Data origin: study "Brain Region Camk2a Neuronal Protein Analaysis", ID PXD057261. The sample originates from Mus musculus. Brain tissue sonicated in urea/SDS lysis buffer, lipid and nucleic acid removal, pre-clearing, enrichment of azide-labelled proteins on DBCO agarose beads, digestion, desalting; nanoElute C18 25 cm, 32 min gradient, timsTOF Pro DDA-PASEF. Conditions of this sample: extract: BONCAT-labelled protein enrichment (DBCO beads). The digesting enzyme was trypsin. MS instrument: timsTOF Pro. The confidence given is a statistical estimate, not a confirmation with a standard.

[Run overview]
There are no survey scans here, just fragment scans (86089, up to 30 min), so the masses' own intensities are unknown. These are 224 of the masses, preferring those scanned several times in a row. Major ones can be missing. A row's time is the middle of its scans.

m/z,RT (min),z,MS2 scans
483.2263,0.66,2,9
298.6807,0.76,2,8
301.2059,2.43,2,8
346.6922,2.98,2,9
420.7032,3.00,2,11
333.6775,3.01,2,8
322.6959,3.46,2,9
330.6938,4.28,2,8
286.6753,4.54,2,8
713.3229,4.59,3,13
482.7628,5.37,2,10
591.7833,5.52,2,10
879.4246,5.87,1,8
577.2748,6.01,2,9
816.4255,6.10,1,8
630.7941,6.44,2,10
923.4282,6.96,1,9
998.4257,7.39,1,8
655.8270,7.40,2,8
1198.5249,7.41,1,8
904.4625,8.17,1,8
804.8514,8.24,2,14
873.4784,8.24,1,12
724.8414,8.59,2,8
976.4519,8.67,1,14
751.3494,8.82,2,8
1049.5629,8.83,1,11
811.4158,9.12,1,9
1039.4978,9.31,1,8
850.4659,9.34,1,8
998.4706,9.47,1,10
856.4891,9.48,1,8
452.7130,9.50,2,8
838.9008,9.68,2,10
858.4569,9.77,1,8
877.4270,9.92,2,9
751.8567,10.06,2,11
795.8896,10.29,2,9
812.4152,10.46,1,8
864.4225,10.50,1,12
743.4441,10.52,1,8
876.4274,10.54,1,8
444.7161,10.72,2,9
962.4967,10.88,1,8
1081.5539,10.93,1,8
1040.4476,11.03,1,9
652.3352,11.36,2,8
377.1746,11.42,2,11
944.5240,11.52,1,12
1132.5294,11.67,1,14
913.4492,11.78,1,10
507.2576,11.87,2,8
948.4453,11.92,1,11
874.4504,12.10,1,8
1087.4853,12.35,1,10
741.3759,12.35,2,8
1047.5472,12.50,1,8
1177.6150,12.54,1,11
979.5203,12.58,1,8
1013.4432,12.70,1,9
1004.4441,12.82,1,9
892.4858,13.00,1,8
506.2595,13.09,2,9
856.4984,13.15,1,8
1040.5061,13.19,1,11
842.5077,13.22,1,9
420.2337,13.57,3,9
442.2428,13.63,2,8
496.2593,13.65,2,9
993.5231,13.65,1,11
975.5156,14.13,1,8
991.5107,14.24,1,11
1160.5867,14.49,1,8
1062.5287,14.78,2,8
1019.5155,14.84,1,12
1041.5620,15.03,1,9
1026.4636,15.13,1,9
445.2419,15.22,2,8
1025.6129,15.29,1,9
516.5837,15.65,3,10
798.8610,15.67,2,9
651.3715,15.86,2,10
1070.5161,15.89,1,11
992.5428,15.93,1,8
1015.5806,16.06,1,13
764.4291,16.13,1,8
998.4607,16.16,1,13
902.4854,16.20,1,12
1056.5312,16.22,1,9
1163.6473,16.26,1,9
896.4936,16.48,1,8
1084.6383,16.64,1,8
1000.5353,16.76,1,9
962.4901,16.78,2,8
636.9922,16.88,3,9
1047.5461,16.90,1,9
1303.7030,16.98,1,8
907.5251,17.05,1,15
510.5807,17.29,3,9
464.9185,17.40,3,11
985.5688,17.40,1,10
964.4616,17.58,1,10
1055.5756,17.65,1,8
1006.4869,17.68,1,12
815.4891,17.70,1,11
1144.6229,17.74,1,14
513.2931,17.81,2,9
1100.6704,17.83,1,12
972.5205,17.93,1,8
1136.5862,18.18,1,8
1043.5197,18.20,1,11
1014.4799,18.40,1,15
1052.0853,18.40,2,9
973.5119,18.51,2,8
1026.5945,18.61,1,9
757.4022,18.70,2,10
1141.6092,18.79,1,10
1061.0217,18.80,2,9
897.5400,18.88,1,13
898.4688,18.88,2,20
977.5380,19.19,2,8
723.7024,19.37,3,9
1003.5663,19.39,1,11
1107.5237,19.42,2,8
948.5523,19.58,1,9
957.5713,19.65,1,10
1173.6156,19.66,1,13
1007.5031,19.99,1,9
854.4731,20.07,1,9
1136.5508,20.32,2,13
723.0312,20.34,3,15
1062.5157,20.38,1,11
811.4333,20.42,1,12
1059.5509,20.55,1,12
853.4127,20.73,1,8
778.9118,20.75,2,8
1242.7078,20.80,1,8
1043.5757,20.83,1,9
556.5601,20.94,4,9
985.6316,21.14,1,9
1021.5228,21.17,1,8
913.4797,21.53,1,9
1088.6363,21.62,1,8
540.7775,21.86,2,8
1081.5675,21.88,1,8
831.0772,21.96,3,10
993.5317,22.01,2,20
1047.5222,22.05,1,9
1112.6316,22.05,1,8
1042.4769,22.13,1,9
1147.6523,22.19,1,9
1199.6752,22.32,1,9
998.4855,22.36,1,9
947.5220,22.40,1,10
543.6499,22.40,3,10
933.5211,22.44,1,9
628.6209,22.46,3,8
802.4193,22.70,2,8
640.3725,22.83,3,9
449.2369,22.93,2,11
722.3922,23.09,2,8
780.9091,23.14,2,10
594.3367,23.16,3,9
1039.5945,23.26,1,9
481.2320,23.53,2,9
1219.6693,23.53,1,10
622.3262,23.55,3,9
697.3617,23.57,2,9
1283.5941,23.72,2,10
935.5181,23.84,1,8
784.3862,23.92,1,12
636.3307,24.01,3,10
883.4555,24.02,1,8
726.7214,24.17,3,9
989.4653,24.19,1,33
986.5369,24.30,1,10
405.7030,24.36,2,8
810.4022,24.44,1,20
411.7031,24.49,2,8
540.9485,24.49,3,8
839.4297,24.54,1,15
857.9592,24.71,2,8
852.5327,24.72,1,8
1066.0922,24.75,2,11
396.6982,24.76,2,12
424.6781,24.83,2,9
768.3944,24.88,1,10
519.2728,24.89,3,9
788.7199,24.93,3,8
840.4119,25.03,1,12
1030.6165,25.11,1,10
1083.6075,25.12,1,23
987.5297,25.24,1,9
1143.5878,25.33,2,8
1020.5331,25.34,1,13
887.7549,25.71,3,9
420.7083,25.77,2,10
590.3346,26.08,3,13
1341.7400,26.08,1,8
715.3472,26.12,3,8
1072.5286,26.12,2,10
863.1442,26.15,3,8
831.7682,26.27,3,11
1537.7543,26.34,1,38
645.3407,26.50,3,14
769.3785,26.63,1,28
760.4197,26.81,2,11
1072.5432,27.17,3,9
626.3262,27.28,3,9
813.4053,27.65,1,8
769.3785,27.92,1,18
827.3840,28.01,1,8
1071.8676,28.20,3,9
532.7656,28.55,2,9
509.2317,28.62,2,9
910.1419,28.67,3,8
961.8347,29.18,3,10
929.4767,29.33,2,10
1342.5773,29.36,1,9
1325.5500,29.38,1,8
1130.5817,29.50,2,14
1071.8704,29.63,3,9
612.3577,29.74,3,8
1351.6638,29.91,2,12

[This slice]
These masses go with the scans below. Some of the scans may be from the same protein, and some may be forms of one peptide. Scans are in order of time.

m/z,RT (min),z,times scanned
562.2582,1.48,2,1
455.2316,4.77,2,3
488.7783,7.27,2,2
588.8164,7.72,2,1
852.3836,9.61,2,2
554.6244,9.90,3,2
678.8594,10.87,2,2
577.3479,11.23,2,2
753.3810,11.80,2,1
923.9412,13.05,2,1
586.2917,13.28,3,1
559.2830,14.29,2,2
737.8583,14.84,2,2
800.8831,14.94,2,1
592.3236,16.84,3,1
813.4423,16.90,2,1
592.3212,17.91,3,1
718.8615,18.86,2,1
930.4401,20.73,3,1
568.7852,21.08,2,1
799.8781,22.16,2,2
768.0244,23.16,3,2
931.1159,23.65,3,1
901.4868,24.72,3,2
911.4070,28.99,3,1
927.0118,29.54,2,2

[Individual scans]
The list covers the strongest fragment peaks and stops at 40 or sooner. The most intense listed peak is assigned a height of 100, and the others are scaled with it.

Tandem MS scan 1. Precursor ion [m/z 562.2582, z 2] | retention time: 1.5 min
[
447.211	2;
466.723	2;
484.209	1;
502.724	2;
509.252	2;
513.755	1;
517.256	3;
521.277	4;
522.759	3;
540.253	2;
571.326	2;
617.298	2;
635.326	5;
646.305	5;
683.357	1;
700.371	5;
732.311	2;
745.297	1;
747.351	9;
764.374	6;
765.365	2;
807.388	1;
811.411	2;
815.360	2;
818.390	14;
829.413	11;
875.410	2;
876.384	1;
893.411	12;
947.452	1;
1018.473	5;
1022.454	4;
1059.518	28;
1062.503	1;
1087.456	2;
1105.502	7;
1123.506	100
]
Peak assignments: 521.277 [y4], 635.326 [y5], 764.374 [y6], 893.411 [y7], 447.211 [y7(2+)], 1022.454 [y8], 571.326 [y5-64], 700.371 [y6-64], 747.351 [y6-17], 829.413 [y7-64], 875.410 [y7-18], 876.384 [y7-17], 502.724 [y8-18(2+)], 1123.506 [precursor]
Candidate sequences:
* TEEENAM(ox)RK [near certain, 99%]
From: Microtubule-associated protein 9 (Map9, Q3TRR0)

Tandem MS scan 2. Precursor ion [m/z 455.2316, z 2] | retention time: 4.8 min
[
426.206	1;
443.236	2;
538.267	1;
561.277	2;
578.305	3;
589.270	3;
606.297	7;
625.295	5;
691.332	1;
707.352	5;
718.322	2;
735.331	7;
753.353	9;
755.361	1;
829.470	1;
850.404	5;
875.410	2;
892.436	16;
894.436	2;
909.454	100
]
Peak assignments: 538.267 [y4], 625.295 [y5], 753.353 [y6], 443.236 [b4], 606.297 [b5], 735.331 [b6], 426.206 [b4-17], 589.270 [b5-17], 718.322 [b6-17], 578.305 [a5], 707.352 [a6], 909.454 [precursor]
Candidate sequences:
* RQSAYER [near certain, 98%]
From: IQ motif and SEC7 domain-containing protein 1 (Iqsec1, Q8R0S2)

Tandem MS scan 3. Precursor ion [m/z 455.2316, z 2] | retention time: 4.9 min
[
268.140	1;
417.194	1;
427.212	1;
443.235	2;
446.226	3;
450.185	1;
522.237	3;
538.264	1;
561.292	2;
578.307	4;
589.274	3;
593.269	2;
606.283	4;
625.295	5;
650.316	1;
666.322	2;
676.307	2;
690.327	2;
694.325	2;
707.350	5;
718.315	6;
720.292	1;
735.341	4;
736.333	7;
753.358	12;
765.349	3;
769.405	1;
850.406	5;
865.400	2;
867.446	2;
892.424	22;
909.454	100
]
The same precursor as scan 2 and at about the same time. Shared peaks include that scan's b4, b6, y4, y5 and y6.
Peak assignments: 538.264 [y4], 625.295 [y5], 753.358 [y6], 443.235 [b4], 735.341 [b6], 736.333 [y6-17], 268.140 [b2-17], 589.274 [b5-17], 718.315 [b6-17], 707.350 [a6], 446.226 [precursor-18(2+)], 909.454 [precursor]
Candidate sequences:
* RQSAYER [near certain, 98%]
From: IQ motif and SEC7 domain-containing protein 1 (Iqsec1, Q8R0S2)

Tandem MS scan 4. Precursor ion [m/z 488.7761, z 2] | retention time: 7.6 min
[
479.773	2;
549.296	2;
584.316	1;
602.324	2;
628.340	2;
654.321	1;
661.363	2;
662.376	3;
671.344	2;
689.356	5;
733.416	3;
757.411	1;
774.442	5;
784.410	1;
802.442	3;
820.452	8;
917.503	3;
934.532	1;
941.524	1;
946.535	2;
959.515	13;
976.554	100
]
Peak assignments: 549.296 [y5], 662.376 [y6], 733.416 [y7], 820.452 [y8], 602.324 [b6], 689.356 [b7], 802.442 [b8], 584.316 [b6-18], 671.344 [b7-18], 661.363 [a7], 774.442 [a8], 479.773 [precursor-18(2+)], 976.554 [precursor]
Candidate sequences:
* RSALSSSLR [very likely, 90%]
From: IQ motif and SEC7 domain-containing protein 1 (Iqsec1, Q8R0S2)

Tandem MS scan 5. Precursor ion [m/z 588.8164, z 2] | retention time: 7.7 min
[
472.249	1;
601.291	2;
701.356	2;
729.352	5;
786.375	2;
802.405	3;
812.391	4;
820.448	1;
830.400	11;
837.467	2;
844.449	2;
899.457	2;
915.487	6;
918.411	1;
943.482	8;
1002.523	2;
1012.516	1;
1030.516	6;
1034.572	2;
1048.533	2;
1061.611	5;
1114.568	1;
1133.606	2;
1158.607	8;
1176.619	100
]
Peak assignments: 472.249 [b4], 601.291 [b5], 729.352 [b6], 830.400 [b7], 943.482 [b8], 1030.516 [b9], 844.449 [y7-17], 812.391 [b7-18], 1012.516 [b9-18], 701.356 [a6], 802.405 [a7], 915.487 [a8], 1002.523 [a9], 1176.619 [precursor]
Candidate sequences:
* DSLREQTLSK [near certain, 99%]
From: IQ motif and SEC7 domain-containing protein 1 (Iqsec1, Q8R0S2)

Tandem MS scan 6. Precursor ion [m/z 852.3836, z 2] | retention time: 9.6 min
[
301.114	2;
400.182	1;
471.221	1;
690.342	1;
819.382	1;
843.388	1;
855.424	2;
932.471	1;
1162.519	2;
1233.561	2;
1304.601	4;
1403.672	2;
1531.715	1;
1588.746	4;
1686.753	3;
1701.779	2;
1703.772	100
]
Peak assignments: 690.342 [y5], 819.382 [y6], 932.471 [y7], 1162.519 [y9], 1233.561 [y10], 1304.601 [y11], 1403.672 [y12], 1531.715 [y13], 1588.746 [y14], 301.114 [b3], 400.182 [b4], 471.221 [b5], 843.388 [precursor-18(2+)], 1703.772 [precursor]
Candidate sequences:
* DGQVAADDLEEEREK [near certain, 99%]
From: Microtubule-associated protein 9 (Map9, Q3TRR0)

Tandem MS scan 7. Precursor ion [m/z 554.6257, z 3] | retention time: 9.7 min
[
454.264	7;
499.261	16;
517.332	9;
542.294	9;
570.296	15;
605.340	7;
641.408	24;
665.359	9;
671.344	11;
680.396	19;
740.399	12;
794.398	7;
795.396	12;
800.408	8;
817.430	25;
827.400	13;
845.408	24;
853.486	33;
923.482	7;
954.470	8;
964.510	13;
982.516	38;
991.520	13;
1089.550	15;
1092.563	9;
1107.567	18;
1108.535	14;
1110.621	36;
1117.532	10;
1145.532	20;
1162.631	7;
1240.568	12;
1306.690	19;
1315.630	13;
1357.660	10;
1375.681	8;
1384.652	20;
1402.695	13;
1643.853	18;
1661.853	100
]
Peak assignments: 517.332 [y5], 680.396 [y6], 991.520 [y9], 1092.563 [y10], 499.261 [b5], 570.296 [b6], 671.344 [b7], 845.408 [b9], 1145.532 [b11], 1315.630 [b13], 827.400 [b9-18], 1384.652 [b14-18], 1117.532 [a11], 1661.853 [precursor]
Candidate sequences:
* RSPSAATSSHYLGSLK [near certain, 99%]
From: Microtubule-associated protein 9 (Map9, Q3TRR0)
Probable co-eluting peptide: DDSVKPKPEEDVKPVKEPDIRPQK, charge 5, m/z 555.50; its peaks: 641.408 [y5], 853.486 [y7], 1110.621 [y9], 1240.568 [b11]

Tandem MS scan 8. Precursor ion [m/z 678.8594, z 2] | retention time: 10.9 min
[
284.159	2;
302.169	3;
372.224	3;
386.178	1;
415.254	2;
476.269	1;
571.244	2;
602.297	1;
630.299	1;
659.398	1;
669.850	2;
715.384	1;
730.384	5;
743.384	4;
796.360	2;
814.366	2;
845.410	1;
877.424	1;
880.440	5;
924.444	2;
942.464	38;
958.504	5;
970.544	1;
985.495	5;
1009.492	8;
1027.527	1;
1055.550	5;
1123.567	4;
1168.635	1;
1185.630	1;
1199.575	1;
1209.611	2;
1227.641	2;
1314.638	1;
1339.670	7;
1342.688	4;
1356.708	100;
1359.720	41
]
Peak assignments: 372.224 [y3], 730.384 [y6], 845.410 [y7], 942.464 [y8], 1055.550 [y9], 1168.635 [y10], 302.169 [b3], 415.254 [b4], 985.495 [b9], 284.159 [b3-18], 669.850 [precursor-18(2+)], 1356.708 [precursor], 571.244 [internal-PDSRD]
Candidate sequences:
* TSLIPDSRDPQK [near certain, 99%]
From: Arf-GAP domain and FG repeat-containing protein 2 (Agfg2, Q80WC7)

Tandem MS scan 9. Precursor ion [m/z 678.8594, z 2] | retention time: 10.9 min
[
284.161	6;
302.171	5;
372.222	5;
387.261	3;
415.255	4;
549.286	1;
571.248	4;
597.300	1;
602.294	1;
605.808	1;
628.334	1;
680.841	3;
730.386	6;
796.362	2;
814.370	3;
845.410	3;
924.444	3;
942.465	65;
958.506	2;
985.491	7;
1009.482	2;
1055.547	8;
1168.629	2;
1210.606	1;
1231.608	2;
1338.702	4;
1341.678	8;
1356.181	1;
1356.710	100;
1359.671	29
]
Same precursor as scan 8 and at about the same time. Shared peaks include that scan's b4, b9, y3, y6, y7, y8, y9 and y10.
Peak assignments: 372.222 [y3], 730.386 [y6], 845.410 [y7], 942.465 [y8], 1055.547 [y9], 1168.629 [y10], 628.334 [y11(2+)], 302.171 [b3], 415.255 [b4], 985.491 [b9], 1210.606 [b11], 605.808 [b11(2+)], 924.444 [y8-18], 284.161 [b3-18], 597.300 [b11-17(2+)], 387.261 [a4], 1356.710 [precursor], 571.248 [internal-PDSRD]
Candidate sequences:
* TSLIPDSRDPQK [near certain, 99%]
From: Arf-GAP domain and FG repeat-containing protein 2 (Agfg2, Q80WC7)

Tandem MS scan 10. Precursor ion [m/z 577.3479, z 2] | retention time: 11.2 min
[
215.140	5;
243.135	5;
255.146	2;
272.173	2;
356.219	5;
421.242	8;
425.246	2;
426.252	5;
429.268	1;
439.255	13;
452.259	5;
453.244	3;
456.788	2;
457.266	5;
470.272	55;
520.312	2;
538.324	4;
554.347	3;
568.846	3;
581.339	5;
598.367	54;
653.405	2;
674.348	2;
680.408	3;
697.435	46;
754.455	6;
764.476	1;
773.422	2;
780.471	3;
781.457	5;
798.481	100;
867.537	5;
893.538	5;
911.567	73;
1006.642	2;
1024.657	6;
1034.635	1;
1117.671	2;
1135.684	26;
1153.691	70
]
Peak assignments: 272.173 [y2], 470.272 [y4], 598.367 [y5], 697.435 [y6], 798.481 [y7], 911.567 [y8], 1024.657 [y9], 243.135 [b2], 356.219 [b3], 457.266 [b4], 255.146 [y2-17], 452.259 [y4-18], 453.244 [y4-17], 581.339 [y5-17], 680.408 [y6-17], 780.471 [y7-18], 781.457 [y7-17], 1006.642 [y9-18], 439.255 [b4-18], 538.324 [b5-18], 215.140 [a2], 429.268 [a4], 1153.691 [precursor]
Candidate sequences:
* EIITVKPTPR [near certain, 99%]
From: Microtubule-associated protein 9 (Map9, Q3TRR0)

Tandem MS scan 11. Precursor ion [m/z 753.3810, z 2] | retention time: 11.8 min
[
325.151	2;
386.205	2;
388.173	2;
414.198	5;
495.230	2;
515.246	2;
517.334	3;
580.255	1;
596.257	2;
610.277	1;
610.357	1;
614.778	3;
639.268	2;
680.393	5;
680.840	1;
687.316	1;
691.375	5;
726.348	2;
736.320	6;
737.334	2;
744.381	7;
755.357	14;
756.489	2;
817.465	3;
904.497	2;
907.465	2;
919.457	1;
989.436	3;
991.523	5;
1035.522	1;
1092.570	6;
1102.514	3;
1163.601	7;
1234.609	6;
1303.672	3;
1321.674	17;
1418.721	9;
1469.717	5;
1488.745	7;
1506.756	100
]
Against scan 7, this peptide measures about 156.11 Da lighter. Recurring here: that scan's y5, y6, y9 and y10. Shifted by that mass: that scan's b6 to 414.198 (b5 here), b7 to 515.246 (b6 here), b11 to 989.436 (b10 here).
Peak assignments: 517.334 [y5], 680.393 [y6], 817.465 [y7], 904.497 [y8], 991.523 [y9], 1092.570 [y10], 1163.601 [y11], 1321.674 [y13], 1418.721 [y14], 414.198 [b5], 515.246 [b6], 989.436 [b10], 1102.514 [b11], 1303.672 [y13-18], 325.151 [b4-18], 614.778 [b13-18(2+)], 386.205 [a5], 744.381 [precursor-18(2+)]
Candidate sequences:
* SPSAATSSHYLGSLK [near certain, 99%]
From: Microtubule-associated protein 9 (Map9, Q3TRR0)

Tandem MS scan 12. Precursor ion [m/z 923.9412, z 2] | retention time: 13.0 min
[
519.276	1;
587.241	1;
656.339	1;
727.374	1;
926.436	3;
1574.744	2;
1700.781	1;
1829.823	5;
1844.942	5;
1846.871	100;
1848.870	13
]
Peak assignments: 519.276 [y4], 656.339 [y5], 727.374 [y6], 1574.744 [y13], 587.241 [b7], 1700.781 [b16], 1846.871 [precursor]
Candidate sequences:
* SGGAAQDYWALAHKEDK [very likely, 90%]
From: IQ motif and SEC7 domain-containing protein 1 (Iqsec1, Q8R0S2)

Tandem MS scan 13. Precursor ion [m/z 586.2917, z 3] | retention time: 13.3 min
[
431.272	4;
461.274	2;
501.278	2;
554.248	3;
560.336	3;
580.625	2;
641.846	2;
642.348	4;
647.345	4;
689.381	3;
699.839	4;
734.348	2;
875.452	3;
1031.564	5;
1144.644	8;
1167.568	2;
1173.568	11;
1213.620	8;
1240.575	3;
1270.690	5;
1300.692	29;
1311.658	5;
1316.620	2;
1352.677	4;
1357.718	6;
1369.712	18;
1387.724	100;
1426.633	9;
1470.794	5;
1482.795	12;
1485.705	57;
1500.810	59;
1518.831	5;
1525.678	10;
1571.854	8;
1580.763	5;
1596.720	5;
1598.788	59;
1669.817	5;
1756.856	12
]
Peak assignments: 431.272 [y4], 647.345 [y6], 875.452 [y8], 1031.564 [y9], 1144.644 [y10], 699.839 [y12(2+)], 1485.705 [y13], 1598.788 [y14], 1669.817 [y15], 1300.692 [y12-98], 1387.724 [y13-98], 734.348 [y13-18(2+)], 1500.810 [y14-98], 1580.763 [y14-18], 1571.854 [y15-98], 1756.856 [precursor]
Candidate sequences:
* SALSS(ph)SLRDLSEAGKR [likely, 65%]
* SALSSS(ph)LRDLSEAGKR [long shot, 35%]
Too few site-determining ions to place the modification firmly.
From: IQ motif and SEC7 domain-containing protein 1 (Iqsec1, Q8R0S2)

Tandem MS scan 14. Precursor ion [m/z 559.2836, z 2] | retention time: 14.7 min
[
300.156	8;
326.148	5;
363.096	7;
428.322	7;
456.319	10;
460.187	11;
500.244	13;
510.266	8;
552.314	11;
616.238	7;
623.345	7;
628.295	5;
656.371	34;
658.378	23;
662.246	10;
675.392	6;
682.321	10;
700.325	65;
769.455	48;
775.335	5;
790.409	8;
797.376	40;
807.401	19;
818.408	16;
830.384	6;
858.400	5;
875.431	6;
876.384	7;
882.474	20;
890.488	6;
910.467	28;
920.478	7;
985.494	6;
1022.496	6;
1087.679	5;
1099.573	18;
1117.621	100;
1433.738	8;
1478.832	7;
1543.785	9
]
Peak assignments: 300.156 [y3], 460.187 [y4], 662.246 [y6], 775.335 [y7], 876.384 [y8], 456.319 [b4], 658.378 [b6], 818.408 [b7], 875.431 [b8], 858.400 [b8-17], 428.322 [a4], 790.409 [a7]
Candidate sequences:
* KITISDC(cam)GQ(-nh3)L [likely, 70%]
* other [long shot, 30%]
From: Peptidyl-prolyl cis-trans isomerase A (Ppia, P17742), if the peptide is right

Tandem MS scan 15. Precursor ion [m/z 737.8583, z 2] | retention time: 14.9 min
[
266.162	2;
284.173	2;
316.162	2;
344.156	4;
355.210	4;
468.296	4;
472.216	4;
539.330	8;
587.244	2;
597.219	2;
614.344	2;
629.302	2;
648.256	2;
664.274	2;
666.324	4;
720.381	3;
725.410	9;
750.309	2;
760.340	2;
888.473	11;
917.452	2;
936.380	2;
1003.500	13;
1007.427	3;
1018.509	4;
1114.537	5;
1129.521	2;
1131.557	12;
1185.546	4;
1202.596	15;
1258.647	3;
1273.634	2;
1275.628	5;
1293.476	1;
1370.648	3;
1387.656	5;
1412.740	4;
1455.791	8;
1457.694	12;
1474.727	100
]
Compared with scan 12, the neutral mass is about 372.17 Da lighter. Recurring here: scan 12's b7. Moved by the same mass: scan 12's y5 to 284.173 (y2 here), y6 to 355.210 (y3 here), y13 to 1202.596 (y10 here).
Peak assignments: 284.173 [y2], 355.210 [y3], 468.296 [y4], 539.330 [y5], 725.410 [y6], 888.473 [y7], 1003.500 [y8], 1131.557 [y9], 1202.596 [y10], 1273.634 [y11], 344.156 [b5], 472.216 [b6], 587.244 [b7], 750.309 [b8], 936.380 [b9], 1007.427 [b10], 266.162 [y2-18], 1114.537 [y9-17], 1370.648 [y13-17], 316.162 [a5]
Candidate sequences:
* SGGAAQDYWALAHK [near certain, 99%]
From: IQ motif and SEC7 domain-containing protein 1 (Iqsec1, Q8R0S2)

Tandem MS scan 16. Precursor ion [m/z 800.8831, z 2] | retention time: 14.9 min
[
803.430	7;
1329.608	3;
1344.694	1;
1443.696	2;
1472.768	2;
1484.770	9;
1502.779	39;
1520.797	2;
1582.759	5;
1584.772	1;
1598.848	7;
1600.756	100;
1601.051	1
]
Peak assignments: 1329.608 [y12], 1344.694 [y13-98], 1600.756 [precursor]
Candidate sequences:
* SALS(ph)SSLRDLSEAGK [long shot, 15%]
* SALSSS(ph)LRDLSEAGK [long shot, 15%]
* SALSSSLRDLS(ph)EAGK [long shot, 15%]
* SALSS(ph)SLRDLSEAGK [long shot, 10%]
* other [toss-up, 45%]
Too few site-determining ions to place the modification firmly.
From: IQ motif and SEC7 domain-containing protein 1 (Iqsec1, Q8R0S2), if the peptide is right

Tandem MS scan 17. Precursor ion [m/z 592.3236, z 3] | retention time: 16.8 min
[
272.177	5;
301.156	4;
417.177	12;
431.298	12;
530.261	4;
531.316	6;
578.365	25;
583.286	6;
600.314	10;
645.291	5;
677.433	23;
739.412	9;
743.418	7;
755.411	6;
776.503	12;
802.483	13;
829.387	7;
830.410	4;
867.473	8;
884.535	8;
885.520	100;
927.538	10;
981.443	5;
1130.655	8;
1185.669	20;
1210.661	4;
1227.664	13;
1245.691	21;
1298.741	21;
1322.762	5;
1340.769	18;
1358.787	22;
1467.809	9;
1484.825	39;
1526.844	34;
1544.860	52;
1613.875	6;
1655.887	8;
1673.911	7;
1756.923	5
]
Peak assignments: no assignments
Candidate sequences: no confident match

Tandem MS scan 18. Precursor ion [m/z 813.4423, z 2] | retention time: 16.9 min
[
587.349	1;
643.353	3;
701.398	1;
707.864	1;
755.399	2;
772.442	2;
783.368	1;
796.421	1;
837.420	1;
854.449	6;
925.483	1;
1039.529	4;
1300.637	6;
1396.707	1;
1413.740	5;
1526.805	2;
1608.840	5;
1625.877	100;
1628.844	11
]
Peak assignments: 643.353 [y5], 854.449 [y7], 925.483 [y8], 1039.529 [y9], 1300.637 [y11], 1413.740 [y12], 1526.805 [y13], 587.349 [b5], 701.398 [b6], 772.442 [b7], 837.420 [y7-17], 1396.707 [y12-17], 755.399 [b7-17], 1625.877 [precursor]
Candidate sequences:
* VLINFNAPNPQDRK [near certain, 99%]
From: IQ motif and SEC7 domain-containing protein 1 (Iqsec1, Q8R0S2)

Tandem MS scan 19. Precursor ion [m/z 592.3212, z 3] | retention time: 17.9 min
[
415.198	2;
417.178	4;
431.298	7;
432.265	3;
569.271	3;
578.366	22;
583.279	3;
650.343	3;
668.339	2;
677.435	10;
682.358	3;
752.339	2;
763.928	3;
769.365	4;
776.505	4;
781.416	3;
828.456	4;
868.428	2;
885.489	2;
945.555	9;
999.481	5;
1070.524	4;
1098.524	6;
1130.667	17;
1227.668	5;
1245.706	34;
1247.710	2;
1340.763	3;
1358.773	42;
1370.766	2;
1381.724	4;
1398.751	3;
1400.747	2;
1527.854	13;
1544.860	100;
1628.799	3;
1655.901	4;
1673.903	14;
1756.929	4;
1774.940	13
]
Peak assignments: no assignments
Candidate sequences: unidentified

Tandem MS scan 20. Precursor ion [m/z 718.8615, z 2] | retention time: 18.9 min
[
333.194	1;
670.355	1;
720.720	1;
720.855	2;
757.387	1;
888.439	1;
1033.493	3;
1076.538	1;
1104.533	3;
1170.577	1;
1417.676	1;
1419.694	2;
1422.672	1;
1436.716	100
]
Peak assignments: 333.194 [y2], 670.355 [b6], 757.387 [b7], 1033.493 [b9], 1104.533 [b10], 1076.538 [a10], 1436.716 [precursor]
Candidate sequences:
* REEALASFEAWK [very likely, 90%]
From: Microtubule-associated protein 9 (Map9, Q3TRR0)

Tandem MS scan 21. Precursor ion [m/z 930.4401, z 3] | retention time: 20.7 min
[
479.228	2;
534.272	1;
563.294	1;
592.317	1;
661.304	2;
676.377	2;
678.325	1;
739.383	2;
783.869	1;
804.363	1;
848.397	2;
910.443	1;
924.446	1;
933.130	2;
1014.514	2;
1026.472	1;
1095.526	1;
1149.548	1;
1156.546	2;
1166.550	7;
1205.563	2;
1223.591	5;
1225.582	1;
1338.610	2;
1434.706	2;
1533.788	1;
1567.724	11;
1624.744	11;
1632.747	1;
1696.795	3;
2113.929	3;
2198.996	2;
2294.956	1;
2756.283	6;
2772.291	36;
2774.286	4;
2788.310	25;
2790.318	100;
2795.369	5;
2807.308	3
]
Peak assignments: 479.228 [y4], 592.317 [y5], 739.383 [y6], 1014.514 [y8], 678.325 [y12(2+)], 783.869 [y14(2+)], 2113.929 [y20], 563.294 [b6], 676.377 [b7], 910.443 [b9], 1095.526 [b11], 1166.550 [b12], 1223.591 [b13], 1434.706 [b15], 1338.610 [y12-17], 1149.548 [b12-17], 1205.563 [b13-18], 1632.747 [b17-17], 924.446 [precursor-18(3+)]
Candidate sequences:
* HTGPGILSM(ox)ANAGPNTNGS(-h2o)QFFIC(cam)TAK [long shot, 20%]
* HTGPGILSM(ox)ANAGPNT(-h2o)NGSQFFIC(cam)TAK [long shot, 15%]
* other [likely, 65%]
Too few site-determining ions to place the modification firmly.
From: Peptidyl-prolyl cis-trans isomerase A (Ppia, P17742), if the peptide is right

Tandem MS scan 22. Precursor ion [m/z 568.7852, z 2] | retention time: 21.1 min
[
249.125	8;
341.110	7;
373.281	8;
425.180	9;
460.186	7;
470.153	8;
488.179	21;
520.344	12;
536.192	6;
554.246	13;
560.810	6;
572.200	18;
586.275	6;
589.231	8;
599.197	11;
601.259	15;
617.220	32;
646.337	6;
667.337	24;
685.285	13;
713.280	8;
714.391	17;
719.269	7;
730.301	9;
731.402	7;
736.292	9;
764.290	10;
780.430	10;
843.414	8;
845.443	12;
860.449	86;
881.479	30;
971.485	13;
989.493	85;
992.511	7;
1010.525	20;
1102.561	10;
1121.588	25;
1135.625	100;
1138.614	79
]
Peak assignments: 373.281 [y3], 520.344 [y4], 860.449 [y7], 989.493 [y8], 617.220 [b5], 764.290 [b6], 971.485 [y8-18], 249.125 [a2], 736.292 [a6], 341.110 [internal-D(-h2o)EN], 470.153 [internal-ED(-h2o)EN], 488.179 [internal-D(-h2o)ENF]
Candidate sequences:
* FED(-h2o)ENFILK [likely, 65%]
* FEDE(-h2o)NFILK [long shot, 25%]
Too few site-determining ions to place the modification firmly.
From: Peptidyl-prolyl cis-trans isomerase A (Ppia, P17742)

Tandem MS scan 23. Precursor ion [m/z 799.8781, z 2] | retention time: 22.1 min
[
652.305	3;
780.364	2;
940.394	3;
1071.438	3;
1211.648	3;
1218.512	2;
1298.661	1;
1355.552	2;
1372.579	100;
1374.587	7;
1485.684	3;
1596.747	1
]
Peak assignments: 652.305 [y6], 780.364 [y7], 940.394 [y8], 1071.438 [y9], 1218.512 [y10], 1372.579 [y12], 1355.552 [y12-17]
Candidate sequences:
* IIPGFMC(cam)QGGDFTR [near certain, 99%]
From: Peptidyl-prolyl cis-trans isomerase A (Ppia, P17742)

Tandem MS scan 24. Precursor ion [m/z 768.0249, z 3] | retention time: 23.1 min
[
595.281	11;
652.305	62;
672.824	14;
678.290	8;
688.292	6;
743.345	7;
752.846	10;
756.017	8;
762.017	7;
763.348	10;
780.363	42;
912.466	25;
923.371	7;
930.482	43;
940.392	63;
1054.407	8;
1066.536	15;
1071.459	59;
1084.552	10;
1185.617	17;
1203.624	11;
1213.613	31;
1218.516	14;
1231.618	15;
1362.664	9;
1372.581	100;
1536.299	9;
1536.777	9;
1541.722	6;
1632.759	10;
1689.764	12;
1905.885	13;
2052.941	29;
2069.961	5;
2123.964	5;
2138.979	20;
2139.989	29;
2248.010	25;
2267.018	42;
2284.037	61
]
Peak assignments: 595.281 [y5], 652.305 [y6], 780.363 [y7], 940.392 [y8], 1084.552 [b10], 1231.618 [b11], 1362.664 [b12], 923.371 [y8-17], 1054.407 [y9-17], 1905.885 [y16-18], 2052.941 [y17-18], 2139.989 [y18-18], 1066.536 [b10-18], 1213.613 [b11-18], 672.824 [b12-18(2+)], 752.846 [b13-18(2+)], 1689.764 [b15-18], 1203.624 [a11], 762.017 [precursor-18(3+)]
Candidate sequences:
* GSSFH(ox)RIIP(ox)GFMC(cam)QGGDFTR [toss-up, 40%]
* other [toss-up, 60%]
From: Peptidyl-prolyl cis-trans isomerase A (Ppia, P17742), if the peptide is right

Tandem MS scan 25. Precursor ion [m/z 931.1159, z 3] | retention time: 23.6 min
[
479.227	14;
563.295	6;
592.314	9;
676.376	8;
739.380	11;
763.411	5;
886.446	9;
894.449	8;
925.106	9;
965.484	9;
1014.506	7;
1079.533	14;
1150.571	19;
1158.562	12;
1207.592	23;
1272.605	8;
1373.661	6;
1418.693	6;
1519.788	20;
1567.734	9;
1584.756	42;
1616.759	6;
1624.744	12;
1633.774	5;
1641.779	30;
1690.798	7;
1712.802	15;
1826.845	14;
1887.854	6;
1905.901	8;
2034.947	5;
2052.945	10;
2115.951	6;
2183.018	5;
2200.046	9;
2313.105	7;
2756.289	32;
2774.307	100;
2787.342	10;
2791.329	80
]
Peak assignments: 479.227 [y4], 592.314 [y5], 739.380 [y6], 886.446 [y7], 1014.506 [y8], 1158.562 [y10], 1272.605 [y11], 1373.661 [y12], 1584.756 [y14], 1641.779 [y15], 1712.802 [y16], 1826.845 [y17], 2115.951 [y20], 563.295 [b6], 676.376 [b7], 763.411 [b8], 894.449 [b9], 965.484 [b10], 1079.533 [b11], 1150.571 [b12], 1207.592 [b13], 1418.693 [b15], 1633.774 [b17], 1690.798 [b18], 1905.901 [b20], 2052.945 [b21], 2200.046 [b22], 2313.105 [b23], 1567.734 [y14-17], 1624.744 [y15-17], 1616.759 [b17-17], 1887.854 [b20-18], 2034.947 [b21-18], 2183.018 [b22-17], 925.106 [precursor-18(3+)], 2791.329 [precursor]
Candidate sequences:
* HTGPGILSMANAGPNTNGSQFFIC(cam)TAK [near certain, 99%]
From: Peptidyl-prolyl cis-trans isomerase A (Ppia, P17742)

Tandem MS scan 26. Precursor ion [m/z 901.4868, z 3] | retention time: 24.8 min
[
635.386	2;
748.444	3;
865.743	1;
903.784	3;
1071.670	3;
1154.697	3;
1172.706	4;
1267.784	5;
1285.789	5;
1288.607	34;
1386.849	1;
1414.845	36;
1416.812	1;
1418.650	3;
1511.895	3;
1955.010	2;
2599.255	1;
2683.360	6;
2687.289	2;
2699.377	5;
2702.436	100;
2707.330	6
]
Peak assignments: 1288.607 [y12], 1955.010 [y18], 748.444 [b6], 1071.670 [b9], 1172.706 [b10], 1285.789 [b11], 1414.845 [b12], 1511.895 [b13], 1154.697 [b10-18], 1267.784 [b11-18], 1386.849 [a12], 2702.436 [precursor]
Candidate sequences:
* LRVEHLPLLTIEPPSDSSVELSDR [very likely, 90%]
From: IQ motif and SEC7 domain-containing protein 1 (Iqsec1, Q8R0S2)

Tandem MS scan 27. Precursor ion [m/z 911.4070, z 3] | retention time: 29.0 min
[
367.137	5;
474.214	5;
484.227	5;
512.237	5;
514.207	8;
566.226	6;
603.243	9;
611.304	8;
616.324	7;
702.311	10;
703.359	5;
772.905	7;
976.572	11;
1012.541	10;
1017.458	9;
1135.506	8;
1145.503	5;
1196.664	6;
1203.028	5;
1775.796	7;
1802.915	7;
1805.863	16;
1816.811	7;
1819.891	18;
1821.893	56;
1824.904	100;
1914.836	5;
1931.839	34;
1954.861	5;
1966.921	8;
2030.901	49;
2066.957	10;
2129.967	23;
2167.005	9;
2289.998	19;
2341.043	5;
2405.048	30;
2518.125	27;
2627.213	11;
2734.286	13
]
Peak assignments: 1816.811 [y15], 1931.839 [y16], 2030.901 [y17], 2129.967 [y18], 2289.998 [y19], 1145.503 [y19(2+)], 2518.125 [y21], 603.243 [b5], 702.311 [b6], 2341.043 [y20-64]
Candidate sequences:
* DVLDC(cam)VVDEM(ox)DFSAM(ox)ELDEALRK [very likely, 90%]
From: IQ motif and SEC7 domain-containing protein 1 (Iqsec1, Q8R0S2)

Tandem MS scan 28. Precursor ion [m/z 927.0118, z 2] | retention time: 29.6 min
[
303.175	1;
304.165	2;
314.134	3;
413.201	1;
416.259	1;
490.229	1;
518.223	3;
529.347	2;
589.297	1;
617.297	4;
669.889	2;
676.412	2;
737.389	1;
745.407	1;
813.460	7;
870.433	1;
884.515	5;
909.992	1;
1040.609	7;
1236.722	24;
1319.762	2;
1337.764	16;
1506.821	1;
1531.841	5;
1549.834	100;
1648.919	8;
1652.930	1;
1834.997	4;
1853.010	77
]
Peak assignments: 303.175 [y2], 416.259 [y3], 529.347 [y4], 676.412 [y5], 813.460 [y6], 884.515 [y7], 1040.609 [y9], 1236.722 [y11], 1337.764 [y12], 1549.834 [y14], 1648.919 [y15], 304.165 [b3], 617.297 [b6], 870.433 [b9], 589.297 [b12(2+)], 1319.762 [y12-18], 1531.841 [y14-18], 1853.010 [precursor], 314.134 [internal-PDT], 413.201 [internal-VPDT]
Candidate sequences:
* GFVPDTPVGVAHFLLQR [near certain, 99%]
From: IQ motif and SEC7 domain-containing protein 1 (Iqsec1, Q8R0S2)

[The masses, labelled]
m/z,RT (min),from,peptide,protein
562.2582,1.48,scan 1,TEEENAM(ox)RK,Map9
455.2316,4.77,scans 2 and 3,RQSAYER,Iqsec1
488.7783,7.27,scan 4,RSALSSSLR,Iqsec1
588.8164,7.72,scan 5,DSLREQTLSK,Iqsec1
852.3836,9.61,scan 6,DGQVAADDLEEEREK,Map9
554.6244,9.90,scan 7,RSPSAATSSHYLGSLK,Map9
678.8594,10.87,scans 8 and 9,TSLIPDSRDPQK,Agfg2
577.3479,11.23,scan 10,EIITVKPTPR,Map9
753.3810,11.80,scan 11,SPSAATSSHYLGSLK,Map9
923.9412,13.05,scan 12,SGGAAQDYWALAHKEDK,Iqsec1
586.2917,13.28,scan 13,SALSS(ph)SLRDLSEAGKR (site uncertain),Iqsec1
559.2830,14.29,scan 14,KITISDC(cam)GQ(-nh3)L (uncertain),"Ppia, if the peptide is right"
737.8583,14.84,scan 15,SGGAAQDYWALAHK,Iqsec1
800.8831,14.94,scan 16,SALS(ph)SSLRDLSEAGK (only a guess),"Iqsec1, if the peptide is right"
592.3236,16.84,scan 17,unknown,-
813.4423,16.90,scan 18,VLINFNAPNPQDRK,Iqsec1
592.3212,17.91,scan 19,unknown,-
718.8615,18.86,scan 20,REEALASFEAWK,Map9
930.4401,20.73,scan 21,HTGPGILSM(ox)ANAGPNTNGS(-h2o)QFFIC(cam)TAK (only a guess),"Ppia, if the peptide is right"
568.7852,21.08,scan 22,FED(-h2o)ENFILK (site uncertain),Ppia
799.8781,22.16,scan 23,IIPGFMC(cam)QGGDFTR,Ppia
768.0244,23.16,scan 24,GSSFH(ox)RIIP(ox)GFMC(cam)QGGDFTR (only a guess),"Ppia, if the peptide is right"
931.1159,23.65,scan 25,HTGPGILSMANAGPNTNGSQFFIC(cam)TAK,Ppia
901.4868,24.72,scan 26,LRVEHLPLLTIEPPSDSSVELSDR,Iqsec1
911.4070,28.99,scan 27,DVLDC(cam)VVDEM(ox)DFSAM(ox)ELDEALRK,Iqsec1
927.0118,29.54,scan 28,GFVPDTPVGVAHFLLQR,Iqsec1

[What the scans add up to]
- Scans 1, 6, 7, 10, 11 and 20: 6 peptides of Microtubule-associated protein 9 (Map9, Q3TRR0). These scans cover residues 142-151, 304-318, 388-403, 465-476 and 500-508 of its 646 residues.
- Scans 2, 3, 4, 5, 12, 13, 15, 18, 26, 27 and 28: 10 peptides of IQ motif and SEC7 domain-containing protein 1 (Iqsec1, Q8R0S2). These scans cover residues 334-350, 370-393, 401-407, 491-500, 548-564, 586-608, 836-849 and 917-933 of its 961 residues. Scan 16 may belong here too.
- Scans 22, 23 and 25: 3 peptides of Peptidyl-prolyl cis-trans isomerase A (Ppia, P17742). These scans cover residues 56-69 and 83-118 of its 164 residues. Scans 14, 21 and 24 may belong here too.